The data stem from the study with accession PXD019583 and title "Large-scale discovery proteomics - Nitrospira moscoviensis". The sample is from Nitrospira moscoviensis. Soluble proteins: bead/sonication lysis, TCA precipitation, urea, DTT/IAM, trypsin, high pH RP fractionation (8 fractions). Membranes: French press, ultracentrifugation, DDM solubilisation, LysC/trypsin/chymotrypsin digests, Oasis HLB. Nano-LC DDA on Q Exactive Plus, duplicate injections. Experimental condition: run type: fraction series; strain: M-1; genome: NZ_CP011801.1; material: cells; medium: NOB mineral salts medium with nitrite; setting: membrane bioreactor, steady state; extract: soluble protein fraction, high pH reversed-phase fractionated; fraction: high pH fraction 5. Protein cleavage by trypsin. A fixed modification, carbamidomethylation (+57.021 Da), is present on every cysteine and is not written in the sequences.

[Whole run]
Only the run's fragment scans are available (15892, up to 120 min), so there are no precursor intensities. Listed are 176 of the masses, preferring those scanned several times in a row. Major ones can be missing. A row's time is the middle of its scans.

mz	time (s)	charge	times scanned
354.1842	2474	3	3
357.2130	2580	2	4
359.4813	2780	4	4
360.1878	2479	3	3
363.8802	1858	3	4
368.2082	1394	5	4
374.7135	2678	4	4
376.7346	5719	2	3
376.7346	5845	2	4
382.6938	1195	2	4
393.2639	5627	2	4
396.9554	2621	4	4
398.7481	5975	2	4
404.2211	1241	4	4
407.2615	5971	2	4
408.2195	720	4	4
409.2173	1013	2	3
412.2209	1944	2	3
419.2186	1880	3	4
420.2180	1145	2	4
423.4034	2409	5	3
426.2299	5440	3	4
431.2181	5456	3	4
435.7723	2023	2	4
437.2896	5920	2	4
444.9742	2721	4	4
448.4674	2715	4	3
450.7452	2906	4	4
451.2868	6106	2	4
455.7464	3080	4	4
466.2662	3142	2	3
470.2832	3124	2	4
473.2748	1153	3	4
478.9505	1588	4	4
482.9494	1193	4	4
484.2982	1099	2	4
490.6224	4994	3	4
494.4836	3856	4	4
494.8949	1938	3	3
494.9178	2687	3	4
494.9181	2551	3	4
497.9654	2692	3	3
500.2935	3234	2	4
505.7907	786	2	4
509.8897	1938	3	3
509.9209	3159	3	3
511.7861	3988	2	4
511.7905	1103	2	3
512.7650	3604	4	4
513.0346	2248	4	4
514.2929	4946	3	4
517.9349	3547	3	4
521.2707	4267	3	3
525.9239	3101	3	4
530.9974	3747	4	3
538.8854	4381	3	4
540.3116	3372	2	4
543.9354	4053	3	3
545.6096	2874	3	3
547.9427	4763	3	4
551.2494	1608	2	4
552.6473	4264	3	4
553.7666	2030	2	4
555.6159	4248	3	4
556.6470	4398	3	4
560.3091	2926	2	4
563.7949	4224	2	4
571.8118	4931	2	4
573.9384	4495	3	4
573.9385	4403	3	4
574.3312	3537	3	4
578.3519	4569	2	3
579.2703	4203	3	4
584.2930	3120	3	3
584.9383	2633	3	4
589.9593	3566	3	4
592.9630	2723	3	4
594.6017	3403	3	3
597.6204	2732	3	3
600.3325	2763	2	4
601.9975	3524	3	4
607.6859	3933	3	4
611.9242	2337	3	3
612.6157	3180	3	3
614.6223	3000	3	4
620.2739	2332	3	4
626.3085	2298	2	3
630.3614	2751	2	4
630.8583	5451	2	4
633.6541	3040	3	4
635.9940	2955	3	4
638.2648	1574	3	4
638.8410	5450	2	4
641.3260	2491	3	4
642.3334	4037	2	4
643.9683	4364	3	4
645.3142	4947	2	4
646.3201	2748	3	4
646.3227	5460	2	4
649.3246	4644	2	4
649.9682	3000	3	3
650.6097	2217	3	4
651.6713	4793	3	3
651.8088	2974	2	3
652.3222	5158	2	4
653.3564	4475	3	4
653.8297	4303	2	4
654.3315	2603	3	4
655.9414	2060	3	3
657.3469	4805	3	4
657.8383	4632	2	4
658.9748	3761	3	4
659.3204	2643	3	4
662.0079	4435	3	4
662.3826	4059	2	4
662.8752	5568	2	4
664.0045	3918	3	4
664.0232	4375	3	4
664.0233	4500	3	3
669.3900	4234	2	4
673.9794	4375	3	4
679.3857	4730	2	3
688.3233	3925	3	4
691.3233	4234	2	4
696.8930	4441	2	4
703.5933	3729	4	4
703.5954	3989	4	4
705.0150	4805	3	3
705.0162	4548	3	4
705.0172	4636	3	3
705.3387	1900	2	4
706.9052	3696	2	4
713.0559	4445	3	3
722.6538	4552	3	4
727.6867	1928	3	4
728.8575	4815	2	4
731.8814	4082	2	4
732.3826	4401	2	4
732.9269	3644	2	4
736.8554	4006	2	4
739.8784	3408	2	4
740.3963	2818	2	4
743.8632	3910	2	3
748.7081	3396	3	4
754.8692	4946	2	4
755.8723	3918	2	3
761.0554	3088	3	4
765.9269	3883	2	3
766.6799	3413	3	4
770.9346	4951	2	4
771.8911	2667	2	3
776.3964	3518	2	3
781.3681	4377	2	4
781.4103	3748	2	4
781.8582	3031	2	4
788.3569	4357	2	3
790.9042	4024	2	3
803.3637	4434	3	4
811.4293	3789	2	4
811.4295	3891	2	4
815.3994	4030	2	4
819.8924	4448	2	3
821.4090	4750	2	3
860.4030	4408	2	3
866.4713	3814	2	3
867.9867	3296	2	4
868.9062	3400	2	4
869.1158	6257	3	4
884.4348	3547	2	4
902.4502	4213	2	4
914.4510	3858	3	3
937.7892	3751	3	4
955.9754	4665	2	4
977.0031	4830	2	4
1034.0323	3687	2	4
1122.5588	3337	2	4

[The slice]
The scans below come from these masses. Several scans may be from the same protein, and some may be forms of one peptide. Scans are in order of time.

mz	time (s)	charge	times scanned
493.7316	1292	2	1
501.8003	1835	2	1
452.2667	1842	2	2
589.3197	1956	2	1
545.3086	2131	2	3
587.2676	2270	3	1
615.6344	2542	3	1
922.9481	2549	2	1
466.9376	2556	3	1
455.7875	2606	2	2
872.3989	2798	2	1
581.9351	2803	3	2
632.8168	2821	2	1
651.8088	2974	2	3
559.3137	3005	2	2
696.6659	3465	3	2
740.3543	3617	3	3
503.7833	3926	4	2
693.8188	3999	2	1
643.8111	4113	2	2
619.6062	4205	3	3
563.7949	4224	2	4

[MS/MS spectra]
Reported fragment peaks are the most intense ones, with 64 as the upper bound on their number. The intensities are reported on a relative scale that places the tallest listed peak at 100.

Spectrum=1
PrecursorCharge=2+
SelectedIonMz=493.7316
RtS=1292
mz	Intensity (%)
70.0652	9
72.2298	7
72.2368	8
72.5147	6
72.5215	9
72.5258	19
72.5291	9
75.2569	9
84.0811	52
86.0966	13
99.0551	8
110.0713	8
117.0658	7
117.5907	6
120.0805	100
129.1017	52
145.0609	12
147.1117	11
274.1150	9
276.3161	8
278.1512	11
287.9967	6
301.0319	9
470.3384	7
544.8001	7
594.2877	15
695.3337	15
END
Interpreted peaks:
* 147.1117 = y1
* 278.1512 = y2
* 594.2877 = y6
* 695.3337 = y7
* 145.0609 = b2
* 129.1017 = y1-H2O
* 274.1150 = b3-H2O
* 117.0658 = a2
* 84.0811 = imm K-NH3
* 120.0805 = imm F
Top hit: GSFTGATSMK
How sure: 99%
Other candidates: -

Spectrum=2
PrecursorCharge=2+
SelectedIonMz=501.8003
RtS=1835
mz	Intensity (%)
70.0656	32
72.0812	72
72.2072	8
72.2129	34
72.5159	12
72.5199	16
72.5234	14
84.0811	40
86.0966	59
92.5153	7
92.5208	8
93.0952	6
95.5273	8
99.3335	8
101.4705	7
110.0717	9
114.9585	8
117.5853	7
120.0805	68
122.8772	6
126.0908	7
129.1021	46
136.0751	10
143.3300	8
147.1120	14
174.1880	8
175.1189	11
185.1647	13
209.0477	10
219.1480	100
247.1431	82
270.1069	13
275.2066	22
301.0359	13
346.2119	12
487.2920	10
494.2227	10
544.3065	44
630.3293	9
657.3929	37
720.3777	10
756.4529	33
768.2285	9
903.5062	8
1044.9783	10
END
Interpreted peaks:
* 147.1120 = y1
* 275.2066 = y2
* 487.2920 = y4
* 544.3065 = y5
* 657.3929 = y6
* 756.4529 = y7
* 247.1431 = b2
* 346.2119 = b3
* 129.1021 = y1-H2O
* 219.1480 = a2
* 270.1069 = internal-GPD
* 70.0656 = imm P
* 72.0812 = imm V
* 84.0811 = imm K-NH3
* 86.0966 = imm L/I
* 120.0805 = imm F
Top hit: VFVIGPDKK
How sure: 99%
Other candidates: -

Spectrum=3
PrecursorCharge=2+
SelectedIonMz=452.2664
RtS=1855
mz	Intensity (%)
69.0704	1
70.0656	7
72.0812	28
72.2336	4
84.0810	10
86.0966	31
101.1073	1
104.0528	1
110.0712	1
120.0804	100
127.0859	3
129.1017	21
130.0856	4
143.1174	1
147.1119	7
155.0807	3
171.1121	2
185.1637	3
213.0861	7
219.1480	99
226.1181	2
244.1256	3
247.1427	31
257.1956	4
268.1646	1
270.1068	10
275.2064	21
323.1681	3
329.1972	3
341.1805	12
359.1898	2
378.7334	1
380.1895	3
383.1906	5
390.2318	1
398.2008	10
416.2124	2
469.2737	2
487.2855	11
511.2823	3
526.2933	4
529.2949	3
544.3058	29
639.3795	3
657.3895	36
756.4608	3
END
Against scan 2, the neutral mass is about 99.07 Da lighter. Shared peaks include that scan's y1, y2, y4, y5, y6 and y7. Shifted by that mass: scan 2's b3 to 247.1427 (b2 here).
Interpreted peaks:
* 147.1119 = y1
* 275.2064 = y2
* 390.2318 = y3
* 487.2855 = y4
* 544.3058 = y5
* 657.3895 = y6
* 329.1972 = y6++
* 756.4608 = y7
* 378.7334 = y7++
* 247.1427 = b2
* 129.1017 = y1-H2O
* 130.0856 = y1-NH3
* 257.1956 = y2-H2O
* 469.2737 = y4-H2O
* 526.2933 = y5-H2O
* 639.3795 = y6-H2O
* 219.1480 = a2
* 127.0859 = internal-GP-CO
* 143.1174 = internal-IG-CO
* 155.0807 = internal-GP
* 171.1121 = internal-IG
* 213.0861 = internal-PD
* 244.1256 = internal-DK
* 268.1646 = internal-IGP
* 270.1068 = internal-GPD
* 341.1805 = internal-PDK
* 383.1906 = internal-IGPD
* 398.2008 = internal-GPDK
* 70.0656 = imm P
* 72.0812 = imm V
* 84.0810 = imm K-NH3
* 86.0966 = imm L/I
* 101.1073 = imm K
* 120.0804 = imm F
Top hit: FVIGPDKK
How sure: 99%
Other candidates: -

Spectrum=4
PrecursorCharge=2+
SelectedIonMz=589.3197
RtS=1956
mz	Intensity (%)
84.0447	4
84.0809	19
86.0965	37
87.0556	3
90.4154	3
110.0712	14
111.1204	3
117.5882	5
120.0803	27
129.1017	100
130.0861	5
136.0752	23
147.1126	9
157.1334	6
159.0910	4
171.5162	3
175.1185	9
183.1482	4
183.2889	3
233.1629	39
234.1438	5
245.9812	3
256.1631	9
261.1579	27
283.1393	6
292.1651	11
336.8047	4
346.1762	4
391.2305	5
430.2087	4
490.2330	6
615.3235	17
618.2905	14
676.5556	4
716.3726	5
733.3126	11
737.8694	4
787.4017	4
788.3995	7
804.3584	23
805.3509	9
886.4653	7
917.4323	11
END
Interpreted peaks:
* 147.1126 = y1
* 615.3235 = y5
* 716.3726 = y6
* 787.4017 = y7
* 886.4653 = y8
* 292.1651 = b2
* 391.2305 = b3
* 129.1017 = y1-H2O
* 130.0861 = y1-NH3
* 430.2087 = y3-NH3
* 84.0809 = imm K-NH3
* 87.0556 = imm N
* 136.0752 = imm Y
* 159.0910 = imm W
Top hit: YKVATPANWK
How sure: 99%
Other candidates: -

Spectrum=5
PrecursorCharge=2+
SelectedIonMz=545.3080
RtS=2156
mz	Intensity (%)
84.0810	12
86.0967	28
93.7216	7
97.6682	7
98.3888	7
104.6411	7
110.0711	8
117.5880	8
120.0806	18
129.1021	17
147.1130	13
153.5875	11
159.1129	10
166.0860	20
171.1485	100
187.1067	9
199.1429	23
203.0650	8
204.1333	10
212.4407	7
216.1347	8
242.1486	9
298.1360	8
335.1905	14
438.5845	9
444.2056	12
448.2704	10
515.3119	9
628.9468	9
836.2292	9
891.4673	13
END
Interpreted peaks:
* 147.1130 = y1
* 335.1905 = y3
* 448.2704 = y4
* 891.4673 = y8
* 199.1429 = b2
* 129.1021 = y1-H2O
* 216.1347 = y2-H2O
* 171.1485 = a2
* 203.0650 = internal-DS
* 242.1486 = internal-LQ
* 444.2056 = internal-DSLQ
* 84.0810 = imm K-NH3
* 86.0967 = imm L/I
Top hit: VVDSLQLTSK
How sure: 90%
Other candidates: -

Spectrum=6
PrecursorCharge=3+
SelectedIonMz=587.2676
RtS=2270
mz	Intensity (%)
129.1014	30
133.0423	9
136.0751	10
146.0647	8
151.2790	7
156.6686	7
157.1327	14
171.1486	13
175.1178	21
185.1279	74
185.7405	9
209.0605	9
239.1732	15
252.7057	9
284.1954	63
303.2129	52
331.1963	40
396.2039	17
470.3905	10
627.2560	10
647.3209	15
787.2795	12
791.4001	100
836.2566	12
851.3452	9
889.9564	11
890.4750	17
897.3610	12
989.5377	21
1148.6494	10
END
Interpreted peaks:
* 331.1963 = y3
* 647.3209 = y6
* 627.2560 = b6
* 787.2795 = b7
* 129.1014 = y1-H2O
* 133.0423 = imm C(cam)
Top hit: HLM(ox)GGDCLNVGCVPSK
How sure: 90%
Other candidates: -
Looks chimeric with: IAVVPFEDKR (2+, m/z 587.33): y1 175.1178, b2 185.1279, b3 284.1954, y2 303.2129, y6 791.4001, y7 890.4750, y8 989.5377

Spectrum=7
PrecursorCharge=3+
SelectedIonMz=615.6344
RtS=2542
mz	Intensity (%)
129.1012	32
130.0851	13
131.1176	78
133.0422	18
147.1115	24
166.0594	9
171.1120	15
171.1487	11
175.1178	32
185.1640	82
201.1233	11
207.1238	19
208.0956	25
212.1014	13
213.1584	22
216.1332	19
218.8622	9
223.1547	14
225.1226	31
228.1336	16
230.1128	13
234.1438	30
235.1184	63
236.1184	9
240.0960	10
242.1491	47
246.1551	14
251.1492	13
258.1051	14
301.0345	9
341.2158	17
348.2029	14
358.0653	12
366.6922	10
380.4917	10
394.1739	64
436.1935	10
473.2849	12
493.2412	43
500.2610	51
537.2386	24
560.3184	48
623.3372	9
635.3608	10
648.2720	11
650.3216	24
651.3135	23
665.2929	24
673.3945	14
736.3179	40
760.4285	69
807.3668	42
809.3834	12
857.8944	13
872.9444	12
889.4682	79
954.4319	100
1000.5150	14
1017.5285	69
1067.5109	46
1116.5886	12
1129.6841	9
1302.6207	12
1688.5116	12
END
Interpreted peaks:
* 147.1115 = y1
* 234.1438 = y2
* 394.1739 = y3
* 493.2412 = y4
* 665.2929 = y6
* 736.3179 = y7
* 807.3668 = y8
* 954.4319 = y9
* 1067.5109 = y10
* 651.3135 = y12++
* 242.1491 = b2
* 129.1012 = y1-H2O
* 130.0851 = y1-NH3
* 216.1332 = y2-H2O
* 648.2720 = y6-NH3
* 857.8944 = y16-NH3++
* 225.1226 = b2-NH3
* 348.2029 = internal-PHI
* 436.1935 = internal-SNPH
* 133.0422 = imm C(cam)
Top hit: LQTSNPHIFAAGDVCSK
How sure: 99%
Other candidates: -
Looks chimeric with: IVQESLSNIAR (2+, m/z 615.34): y1 175.1178, b2 213.1584, y2 246.1551, b3 341.2158, y6 673.3945, y7 760.4285, y8 889.4682, y9 1017.5285, y10 1116.5886

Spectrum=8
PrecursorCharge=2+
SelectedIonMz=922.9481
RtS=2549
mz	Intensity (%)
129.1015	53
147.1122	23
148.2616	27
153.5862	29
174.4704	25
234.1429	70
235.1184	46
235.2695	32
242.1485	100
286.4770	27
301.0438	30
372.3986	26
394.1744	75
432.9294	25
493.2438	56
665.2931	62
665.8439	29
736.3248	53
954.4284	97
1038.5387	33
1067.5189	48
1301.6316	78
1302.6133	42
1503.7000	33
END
The same neutral mass as scan 7, at another charge and at about the same time. Recurring here: scan 7's y1, y2, y3, y4, y6, y7, y9 and y10.
Interpreted peaks:
* 147.1122 = y1
* 234.1429 = y2
* 394.1744 = y3
* 493.2438 = y4
* 665.2931 = y6
* 736.3248 = y7
* 954.4284 = y9
* 1067.5189 = y10
* 1301.6316 = y12
* 242.1485 = b2
* 1038.5387 = b9
* 129.1015 = y1-H2O
* 235.1184 = internal-PH
Top hit: LQTSNPHIFAAGDVCSK
How sure: 99%
Other candidates: -

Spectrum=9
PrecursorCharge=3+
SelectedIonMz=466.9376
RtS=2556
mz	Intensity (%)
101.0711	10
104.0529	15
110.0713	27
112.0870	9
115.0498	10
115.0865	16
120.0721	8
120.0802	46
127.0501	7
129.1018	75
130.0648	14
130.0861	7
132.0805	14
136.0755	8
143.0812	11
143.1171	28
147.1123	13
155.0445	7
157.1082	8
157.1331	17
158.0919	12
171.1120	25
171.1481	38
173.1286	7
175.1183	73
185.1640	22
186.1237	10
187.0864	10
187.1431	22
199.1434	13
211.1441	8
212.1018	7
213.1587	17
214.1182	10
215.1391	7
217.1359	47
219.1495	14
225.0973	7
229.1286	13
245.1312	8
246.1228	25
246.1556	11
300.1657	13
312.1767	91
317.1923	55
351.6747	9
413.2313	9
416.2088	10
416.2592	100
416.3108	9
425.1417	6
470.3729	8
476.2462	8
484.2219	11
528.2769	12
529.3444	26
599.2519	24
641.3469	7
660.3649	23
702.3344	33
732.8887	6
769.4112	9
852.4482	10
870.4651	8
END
Interpreted peaks:
* 175.1183 = y1
* 246.1556 = y2
* 317.1923 = y3
* 416.2592 = y4
* 529.3444 = y5
* 528.2769 = b5
* 769.4112 = b8
* 870.4651 = b9
* 157.1082 = y1-H2O
* 158.0919 = y1-NH3
* 229.1286 = y2-NH3
* 300.1657 = y3-NH3
* 155.0445 = b2-NH3
* 312.1767 = b6-H2O++
* 852.4482 = b9-H2O
* 112.0870 = imm R-NH3
Top hit: GNDKILGATIVAAR
How sure: 99%
Other candidates: -

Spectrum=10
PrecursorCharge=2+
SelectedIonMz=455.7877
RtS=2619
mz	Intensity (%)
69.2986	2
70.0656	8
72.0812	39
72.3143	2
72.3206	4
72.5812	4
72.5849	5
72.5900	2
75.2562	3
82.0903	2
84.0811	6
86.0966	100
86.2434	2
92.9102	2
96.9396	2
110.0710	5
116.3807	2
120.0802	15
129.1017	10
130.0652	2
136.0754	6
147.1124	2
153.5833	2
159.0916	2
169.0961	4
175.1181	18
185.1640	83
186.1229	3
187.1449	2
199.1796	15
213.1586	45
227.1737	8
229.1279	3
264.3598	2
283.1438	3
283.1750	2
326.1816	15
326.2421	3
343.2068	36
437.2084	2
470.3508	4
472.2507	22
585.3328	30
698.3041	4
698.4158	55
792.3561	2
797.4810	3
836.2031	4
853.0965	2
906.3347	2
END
Interpreted peaks:
* 175.1181 = y1
* 343.2068 = y3
* 472.2507 = y4
* 585.3328 = y5
* 698.4158 = y6
* 797.4810 = y7
* 213.1586 = b2
* 326.2421 = b3
* 229.1279 = y2-NH3
* 326.1816 = y3-NH3
* 185.1640 = a2
* 169.0961 = internal-PA
* 199.1796 = internal-LL-CO
* 227.1737 = internal-LL
* 70.0656 = imm P
* 72.0812 = imm V
* 86.0966 = imm L/I
Top hit: LVLLEPAR
How sure: 99%
Other candidates: -

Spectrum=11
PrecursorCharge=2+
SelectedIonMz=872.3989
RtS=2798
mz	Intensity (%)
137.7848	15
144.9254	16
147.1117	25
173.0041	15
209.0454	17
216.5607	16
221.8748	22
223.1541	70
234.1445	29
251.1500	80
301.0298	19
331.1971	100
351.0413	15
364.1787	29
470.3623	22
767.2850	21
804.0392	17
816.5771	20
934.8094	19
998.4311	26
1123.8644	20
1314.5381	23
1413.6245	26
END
Interpreted peaks:
* 147.1117 = y1
* 234.1445 = y2
* 331.1971 = y3
* 251.1500 = b2
* 1314.5381 = b12
* 364.1787 = b3-H2O
* 223.1541 = a2
Top hit: HLMGGDCLNVGCVPSK
How sure: 90%
Other candidates: -

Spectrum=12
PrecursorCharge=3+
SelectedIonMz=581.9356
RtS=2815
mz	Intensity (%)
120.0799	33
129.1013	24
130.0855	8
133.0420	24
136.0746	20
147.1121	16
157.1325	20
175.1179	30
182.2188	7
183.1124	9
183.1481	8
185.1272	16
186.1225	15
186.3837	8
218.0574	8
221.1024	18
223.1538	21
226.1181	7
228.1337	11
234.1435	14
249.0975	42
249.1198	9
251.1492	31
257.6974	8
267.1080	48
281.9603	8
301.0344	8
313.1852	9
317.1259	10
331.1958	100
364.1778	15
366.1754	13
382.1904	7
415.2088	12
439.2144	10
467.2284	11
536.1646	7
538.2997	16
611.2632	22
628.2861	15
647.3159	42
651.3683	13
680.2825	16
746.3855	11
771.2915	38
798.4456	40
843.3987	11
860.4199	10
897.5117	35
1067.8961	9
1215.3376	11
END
Same neutral mass as scan 11, at another charge and at about the same time. Recurring here: that scan's b2, y1, y2 and y3.
Interpreted peaks:
* 147.1121 = y1
* 234.1435 = y2
* 331.1958 = y3
* 647.3159 = y6
* 746.3855 = y7
* 860.4199 = y8
* 251.1492 = b2
* 382.1904 = b3
* 439.2144 = b4
* 611.2632 = b6
* 771.2915 = b7
* 129.1013 = y1-H2O
* 130.0855 = y1-NH3
* 313.1852 = y3-H2O
* 843.3987 = y8-NH3
* 364.1778 = b3-H2O
* 223.1538 = a2
* 317.1259 = internal-VGC
* 133.0420 = imm C(cam)
Top hit: HLMGGDCLNVGCVPSK
How sure: 99%
Other candidates: -

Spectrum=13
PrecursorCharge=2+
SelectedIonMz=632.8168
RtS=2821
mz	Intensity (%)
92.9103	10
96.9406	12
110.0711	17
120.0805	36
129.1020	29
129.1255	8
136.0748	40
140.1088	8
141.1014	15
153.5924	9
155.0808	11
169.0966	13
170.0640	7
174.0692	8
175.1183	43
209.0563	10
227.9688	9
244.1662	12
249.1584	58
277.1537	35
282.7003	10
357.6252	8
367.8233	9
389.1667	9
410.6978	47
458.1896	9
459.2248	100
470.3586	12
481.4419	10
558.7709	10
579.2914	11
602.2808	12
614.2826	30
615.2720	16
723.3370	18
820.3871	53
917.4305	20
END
Interpreted peaks:
* 175.1183 = y1
* 579.2914 = y5
* 723.3370 = y7
* 820.3871 = y8
* 410.6978 = y8++
* 917.4305 = y9
* 459.2248 = y9++
* 277.1537 = b2
* 249.1584 = a2
* 141.1014 = internal-AP-CO
* 155.0808 = internal-PG
* 169.0966 = internal-AP
* 615.2720 = internal-PPGSFE
* 120.0805 = imm F
* 136.0748 = imm Y
Top hit: YLAPPGSFEAGR
How sure: 99%
Other candidates: -

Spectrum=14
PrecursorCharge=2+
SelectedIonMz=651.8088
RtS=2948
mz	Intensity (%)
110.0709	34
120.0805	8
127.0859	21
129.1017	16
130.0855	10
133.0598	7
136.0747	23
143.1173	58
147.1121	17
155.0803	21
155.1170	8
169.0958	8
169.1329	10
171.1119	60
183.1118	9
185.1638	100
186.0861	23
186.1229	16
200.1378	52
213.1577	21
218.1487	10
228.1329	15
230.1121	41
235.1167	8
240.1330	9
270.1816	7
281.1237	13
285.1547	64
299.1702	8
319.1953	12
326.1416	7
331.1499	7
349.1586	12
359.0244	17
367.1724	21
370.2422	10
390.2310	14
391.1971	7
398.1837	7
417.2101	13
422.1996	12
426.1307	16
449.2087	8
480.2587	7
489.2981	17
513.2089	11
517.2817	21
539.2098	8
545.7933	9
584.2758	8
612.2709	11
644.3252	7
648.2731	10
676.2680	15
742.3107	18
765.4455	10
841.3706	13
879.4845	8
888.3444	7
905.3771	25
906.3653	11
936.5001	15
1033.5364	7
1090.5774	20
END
Interpreted peaks:
* 133.0598 = y1
* 230.1121 = y2
* 367.1724 = y3
* 480.2587 = y4
* 742.3107 = y6
* 905.3771 = y7
* 171.1119 = b2
* 285.1547 = b3
* 349.1586 = y3-H2O
* 888.3444 = y7-NH3
* 143.1173 = a2
* 299.1702 = internal-ANL
* 391.1971 = internal-NLY
* 398.1837 = internal-M(ox)IH
* 426.1307 = internal-YDM(ox)
* 513.2089 = internal-DM(ox)IH
* 110.0709 = imm H
* 136.0747 = imm Y
Top hit: VANLYDM(ox)IHPN
How sure: 99%
Other candidates: -

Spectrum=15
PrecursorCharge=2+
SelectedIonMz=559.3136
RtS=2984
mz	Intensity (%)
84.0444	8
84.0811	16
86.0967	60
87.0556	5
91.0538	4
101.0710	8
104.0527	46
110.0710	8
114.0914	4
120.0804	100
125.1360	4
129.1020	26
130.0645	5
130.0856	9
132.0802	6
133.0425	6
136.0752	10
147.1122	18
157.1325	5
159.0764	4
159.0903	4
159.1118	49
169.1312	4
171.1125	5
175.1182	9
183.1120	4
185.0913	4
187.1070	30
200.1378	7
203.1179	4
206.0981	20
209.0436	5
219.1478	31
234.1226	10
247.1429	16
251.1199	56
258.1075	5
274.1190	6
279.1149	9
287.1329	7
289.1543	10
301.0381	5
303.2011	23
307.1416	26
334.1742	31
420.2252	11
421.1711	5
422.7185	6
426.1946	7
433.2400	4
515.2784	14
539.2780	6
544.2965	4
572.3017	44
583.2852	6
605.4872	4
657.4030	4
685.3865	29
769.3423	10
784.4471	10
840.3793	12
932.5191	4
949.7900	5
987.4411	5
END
Interpreted peaks:
* 147.1122 = y1
* 303.2011 = y2
* 515.2784 = y4
* 572.3017 = y5
* 685.3865 = y6
* 784.4471 = y7
* 187.1070 = b2
* 334.1742 = b3
* 433.2400 = b4
* 129.1020 = y1-H2O
* 130.0856 = y1-NH3
* 159.1118 = a2
* 171.1125 = internal-IG
* 219.1478 = internal-VF-CO
* 247.1429 = internal-VF
* 426.1946 = internal-GPDK(fo)
* 84.0811 = imm K-NH3
* 86.0967 = imm L/I
* 120.0804 = imm F
Top hit: SVFVIGPDK(fo)K
How sure: 90%
Other candidates: -

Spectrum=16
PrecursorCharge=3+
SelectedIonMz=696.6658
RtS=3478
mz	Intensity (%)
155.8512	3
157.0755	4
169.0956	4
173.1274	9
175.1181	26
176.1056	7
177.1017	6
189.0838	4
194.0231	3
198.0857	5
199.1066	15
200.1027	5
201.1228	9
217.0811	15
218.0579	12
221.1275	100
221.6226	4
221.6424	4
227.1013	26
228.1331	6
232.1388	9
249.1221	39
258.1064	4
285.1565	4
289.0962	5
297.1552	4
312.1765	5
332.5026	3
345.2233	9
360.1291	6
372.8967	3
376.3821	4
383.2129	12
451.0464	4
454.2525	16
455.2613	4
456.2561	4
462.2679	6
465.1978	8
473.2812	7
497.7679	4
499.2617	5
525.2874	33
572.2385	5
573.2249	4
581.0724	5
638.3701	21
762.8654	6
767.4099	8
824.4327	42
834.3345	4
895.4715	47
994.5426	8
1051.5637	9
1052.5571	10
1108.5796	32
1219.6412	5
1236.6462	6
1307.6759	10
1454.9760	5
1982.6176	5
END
Interpreted peaks:
* 175.1181 = y1
* 312.1765 = y2
* 383.2129 = y3
* 454.2525 = y4
* 525.2874 = y5
* 638.3701 = y6
* 767.4099 = y7
* 824.4327 = y8
* 895.4715 = y9
* 994.5426 = y10
* 497.7679 = y10++
* 1051.5637 = y11
* 1108.5796 = y12
* 1236.6462 = y13
* 1307.6759 = y14
* 762.8654 = y16++
* 249.1221 = b2
* 465.1978 = b4
* 834.3345 = b8-H2O
* 221.1275 = a2
* 200.1027 = internal-AQ
* 217.0811 = internal-TD
* 218.0579 = internal-GC
* 228.1331 = internal-GVA
* 258.1064 = internal-AGE
* 285.1565 = internal-GGVA
* 289.0962 = internal-GCA
* 360.1291 = internal-CAQ
Top hit: TFTDVGCAQGGVAGEIAAAHR
How sure: 99%
Other candidates: -

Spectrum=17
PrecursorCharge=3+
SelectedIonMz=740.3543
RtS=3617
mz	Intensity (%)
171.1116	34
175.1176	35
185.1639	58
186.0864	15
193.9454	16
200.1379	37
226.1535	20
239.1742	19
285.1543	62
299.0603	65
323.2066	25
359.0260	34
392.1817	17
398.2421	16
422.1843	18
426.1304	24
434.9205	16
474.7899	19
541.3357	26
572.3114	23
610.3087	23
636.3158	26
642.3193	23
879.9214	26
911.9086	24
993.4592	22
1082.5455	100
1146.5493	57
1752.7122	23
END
Compared with scan 14, the neutral mass is about 916.44 Da heavier. Shared peaks include scan 14's b2 and b3. Moved by the same mass: scan 14's y2 to 1146.5493 (y10 here).
Interpreted peaks:
* 175.1176 = y1
* 636.3158 = y5
* 1146.5493 = y10
* 642.3193 = y11++
* 171.1116 = b2
* 285.1543 = b3
* 398.2421 = b4
* 572.3114 = y5-CH4SO
* 610.3087 = y11-CH4SO++
* 392.1817 = internal-LYD
* 426.1304 = internal-YDM(ox)
Top hit: VANLYDM(ox)IHPNALDNM(ox)TVR
How sure: 90%
Other candidates: -

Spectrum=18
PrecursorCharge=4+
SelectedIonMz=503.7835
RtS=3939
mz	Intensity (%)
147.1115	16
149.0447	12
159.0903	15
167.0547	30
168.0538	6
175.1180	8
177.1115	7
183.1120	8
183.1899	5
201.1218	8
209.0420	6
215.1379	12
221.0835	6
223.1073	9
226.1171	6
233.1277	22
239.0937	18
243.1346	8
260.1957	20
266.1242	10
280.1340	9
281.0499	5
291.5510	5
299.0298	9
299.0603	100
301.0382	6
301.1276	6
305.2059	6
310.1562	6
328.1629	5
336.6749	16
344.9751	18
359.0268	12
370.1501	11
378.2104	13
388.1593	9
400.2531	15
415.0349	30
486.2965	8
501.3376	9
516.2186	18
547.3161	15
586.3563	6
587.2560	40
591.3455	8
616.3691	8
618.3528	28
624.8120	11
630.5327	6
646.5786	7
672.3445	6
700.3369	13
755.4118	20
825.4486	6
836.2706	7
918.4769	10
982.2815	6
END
Interpreted peaks:
* 147.1115 = y1
* 260.1957 = y2
* 501.3376 = y5
* 616.3691 = y6
* 486.2965 = y9++
* 388.1593 = b3
* 516.2186 = b4
* 587.2560 = b5
* 700.3369 = b6
* 591.3455 = y11-H2O++
* 370.1501 = b3-H2O
* 223.1073 = a2
* 672.3445 = a6
Top hit: SYHQAILEVNKLDAAVLK
How sure: 99%
Other candidates: -

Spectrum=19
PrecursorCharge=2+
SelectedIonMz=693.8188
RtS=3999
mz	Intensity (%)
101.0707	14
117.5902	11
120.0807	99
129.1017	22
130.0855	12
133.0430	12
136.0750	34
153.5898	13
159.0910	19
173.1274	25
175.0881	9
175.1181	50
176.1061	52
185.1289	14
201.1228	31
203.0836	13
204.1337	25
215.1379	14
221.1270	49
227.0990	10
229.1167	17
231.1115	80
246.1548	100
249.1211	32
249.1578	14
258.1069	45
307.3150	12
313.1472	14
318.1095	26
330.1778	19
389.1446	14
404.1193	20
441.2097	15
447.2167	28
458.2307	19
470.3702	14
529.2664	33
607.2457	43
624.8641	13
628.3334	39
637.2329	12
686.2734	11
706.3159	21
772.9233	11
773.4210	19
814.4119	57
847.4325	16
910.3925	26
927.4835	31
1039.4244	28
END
Interpreted peaks:
* 204.1337 = y2
* 447.2167 = y5
* 607.2457 = y6
* 706.3159 = y7
* 910.3925 = y9
* 249.1211 = b2
* 129.1017 = y1-H2O
* 130.0855 = y1-NH3
* 231.1115 = b2-H2O
* 330.1778 = b3-H2O
* 221.1270 = a2
* 404.1193 = internal-CGAD
* 120.0807 = imm F
* 133.0430 = imm C(cam)
Top hit: FTVEGFVCGADGK
How sure: 99%
Other candidates: -
Looks chimeric with: AADMALWVAPDAR (2+, m/z 693.84): y1 175.1181, y2 246.1548, b3 258.1069, b4 389.1446, y4 458.2307, y5 529.2664, y6 628.3334, y7 814.4119

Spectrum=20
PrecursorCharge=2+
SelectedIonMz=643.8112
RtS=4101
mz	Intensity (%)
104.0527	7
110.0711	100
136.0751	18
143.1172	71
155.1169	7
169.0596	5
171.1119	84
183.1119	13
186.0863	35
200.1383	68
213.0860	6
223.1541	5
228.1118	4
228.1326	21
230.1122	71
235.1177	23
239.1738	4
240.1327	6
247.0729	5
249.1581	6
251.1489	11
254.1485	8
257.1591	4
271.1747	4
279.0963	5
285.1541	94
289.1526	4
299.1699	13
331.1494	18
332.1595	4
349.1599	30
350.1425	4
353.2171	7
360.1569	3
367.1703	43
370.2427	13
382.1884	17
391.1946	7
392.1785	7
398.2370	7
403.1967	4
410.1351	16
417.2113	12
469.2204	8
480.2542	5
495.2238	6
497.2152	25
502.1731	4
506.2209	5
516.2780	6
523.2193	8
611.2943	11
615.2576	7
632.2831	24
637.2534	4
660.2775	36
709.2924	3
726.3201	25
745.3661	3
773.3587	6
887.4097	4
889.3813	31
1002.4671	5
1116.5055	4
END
Relative to scan 14, this peptide measures about 16.00 Da lighter. Recurring here: that scan's b2, b3, y2, y3 and y4. Shifted by that mass: scan 14's y6 to 726.3201, y7 to 889.3813.
Interpreted peaks:
* 230.1122 = y2
* 367.1703 = y3
* 480.2542 = y4
* 611.2943 = y5
* 726.3201 = y6
* 889.3813 = y7
* 1002.4671 = y8
* 1116.5055 = y9
* 171.1119 = b2
* 285.1541 = b3
* 398.2370 = b4
* 213.0860 = y2-NH3
* 349.1599 = y3-H2O
* 350.1425 = y3-NH3
* 709.2924 = y6-NH3
* 143.1172 = a2
* 257.1591 = a3
* 370.2427 = a4
* 186.0863 = internal-AN
* 200.1383 = internal-NL-CO
* 223.1541 = internal-IH-CO
* 228.1326 = internal-NL
* 235.1177 = internal-HP
* 247.0729 = internal-DM
* 251.1489 = internal-IH
* 279.0963 = internal-YD
* 299.1699 = internal-ANL
* 360.1569 = internal-DMI
* 382.1884 = internal-MIH
* 391.1946 = internal-NLY
* 392.1785 = internal-LYD
* 410.1351 = internal-YDM
* 497.2152 = internal-DMIH
* 506.2209 = internal-NLYD
* 523.2193 = internal-LYDM
* 104.0527 = imm M
* 110.0711 = imm H
* 136.0751 = imm Y
Top hit: VANLYDMIHPN
How sure: 99%
Other candidates: -

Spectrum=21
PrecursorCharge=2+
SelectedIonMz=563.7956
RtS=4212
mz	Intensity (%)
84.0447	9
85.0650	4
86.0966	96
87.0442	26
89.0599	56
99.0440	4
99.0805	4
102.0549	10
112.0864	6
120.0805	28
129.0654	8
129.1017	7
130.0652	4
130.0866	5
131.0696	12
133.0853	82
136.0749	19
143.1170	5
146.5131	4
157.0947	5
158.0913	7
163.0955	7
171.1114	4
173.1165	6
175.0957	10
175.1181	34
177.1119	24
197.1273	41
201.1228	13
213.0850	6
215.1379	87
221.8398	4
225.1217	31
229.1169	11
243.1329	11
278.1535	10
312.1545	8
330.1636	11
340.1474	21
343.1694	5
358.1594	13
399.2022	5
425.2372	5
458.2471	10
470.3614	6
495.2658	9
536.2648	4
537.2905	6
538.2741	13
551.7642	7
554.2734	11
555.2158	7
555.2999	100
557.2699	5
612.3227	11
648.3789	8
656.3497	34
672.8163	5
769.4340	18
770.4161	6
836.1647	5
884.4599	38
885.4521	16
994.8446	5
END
Interpreted peaks:
* 175.1181 = y1
* 458.2471 = y3
* 555.2999 = y4
* 278.1535 = y4++
* 656.3497 = y5
* 769.4340 = y6
* 884.4599 = y7
* 243.1329 = b2
* 358.1594 = b3
* 158.0913 = y1-NH3
* 537.2905 = y4-H2O
* 538.2741 = y4-NH3
* 225.1217 = b2-H2O
* 340.1474 = b3-H2O
* 554.2734 = b5-H2O
* 102.0549 = a1
* 215.1379 = a2
* 330.1636 = a3
* 201.1228 = internal-ID-CO
* 229.1169 = internal-ID
* 84.0447 = imm E-H2O
* 86.0966 = imm L/I
* 112.0864 = imm R-NH3
Top hit: EIDLTPPWR
How sure: 99%
Other candidates: -

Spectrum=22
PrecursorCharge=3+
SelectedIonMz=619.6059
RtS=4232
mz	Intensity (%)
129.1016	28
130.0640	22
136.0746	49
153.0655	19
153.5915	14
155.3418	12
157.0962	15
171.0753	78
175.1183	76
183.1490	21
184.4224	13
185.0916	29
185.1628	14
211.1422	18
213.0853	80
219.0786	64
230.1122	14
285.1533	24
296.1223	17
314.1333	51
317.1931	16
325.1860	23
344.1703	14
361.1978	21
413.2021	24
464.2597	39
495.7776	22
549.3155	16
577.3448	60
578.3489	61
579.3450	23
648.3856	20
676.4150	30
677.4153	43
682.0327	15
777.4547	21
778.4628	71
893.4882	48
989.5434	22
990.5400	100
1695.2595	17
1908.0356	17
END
Interpreted peaks: none
Top hit: no reliable match
Part of the spectrum fits: DMPDTVLFAAR (2+, m/z 618.30): y1 175.1183, y3 317.1931, y4 464.2597, y5 577.3448, y6 676.4150, y9 989.5434

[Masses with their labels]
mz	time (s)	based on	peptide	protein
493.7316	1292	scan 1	GSFTGATSMK	ntrX
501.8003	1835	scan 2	VFVIGPDKK	bcp3
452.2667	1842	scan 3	FVIGPDKK	bcp3
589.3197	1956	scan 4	YKVATPANWK	bcp3
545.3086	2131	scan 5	VVDSLQLTSK	bcp3
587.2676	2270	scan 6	HLM(ox)GGDCLNVGCVPSK	Putative Mercuric reductase (A0A0K2G917)
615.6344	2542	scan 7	LQTSNPHIFAAGDVCSK	Putative Mercuric reductase (A0A0K2G917)
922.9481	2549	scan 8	LQTSNPHIFAAGDVCSK	Putative Mercuric reductase (A0A0K2G917)
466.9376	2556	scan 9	GNDKILGATIVAAR	Putative Mercuric reductase (A0A0K2G917)
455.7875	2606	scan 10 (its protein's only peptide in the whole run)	LVLLEPAR	mrdA (rests on one peptide)
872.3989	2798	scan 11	HLMGGDCLNVGCVPSK	Putative Mercuric reductase (A0A0K2G917)
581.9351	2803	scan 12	HLMGGDCLNVGCVPSK	Putative Mercuric reductase (A0A0K2G917)
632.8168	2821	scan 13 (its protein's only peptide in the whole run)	YLAPPGSFEAGR	Sulfatase-modifying factor enzyme-like domain-containing protein (A0A0K2GGS3) (rests on one peptide)
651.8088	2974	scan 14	VANLYDM(ox)IHPN	bcp3
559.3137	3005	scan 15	SVFVIGPDK(fo)K	bcp3
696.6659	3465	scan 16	TFTDVGCAQGGVAGEIAAAHR	tcmO
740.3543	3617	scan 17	VANLYDM(ox)IHPNALDNM(ox)TVR	bcp3
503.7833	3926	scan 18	SYHQAILEVNKLDAAVLK	lysU
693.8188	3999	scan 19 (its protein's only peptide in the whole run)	FTVEGFVCGADGK	Carboxypeptidase regulatory-like domain-containing protein (A0A0K2G867) (rests on one peptide)
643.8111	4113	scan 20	VANLYDMIHPN	bcp3
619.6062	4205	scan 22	unlabelled	-
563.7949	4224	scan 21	EIDLTPPWR	lysU

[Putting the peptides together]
- Scans 2, 3, 4, 5, 14, 15, 17 and 20: 7 peptides of Peroxiredoxin (bcp3, A0A0K2GCR5). These scans cover residues 104-132 and 153-172 of its 211 residues.
- Scans 6, 7, 8, 9, 11 and 12: 3 peptides of Putative Mercuric reductase (NITMOv2_1011, A0A0K2G917). These scans cover residues 68-83, 331-347 and 440-453 of its 517 residues.
- Scans 18 and 21: 2 peptides of Lysine--tRNA ligase (lysU, A0A0K2GCL3). These scans cover residues 306-314 and 317-334 of its 494 residues.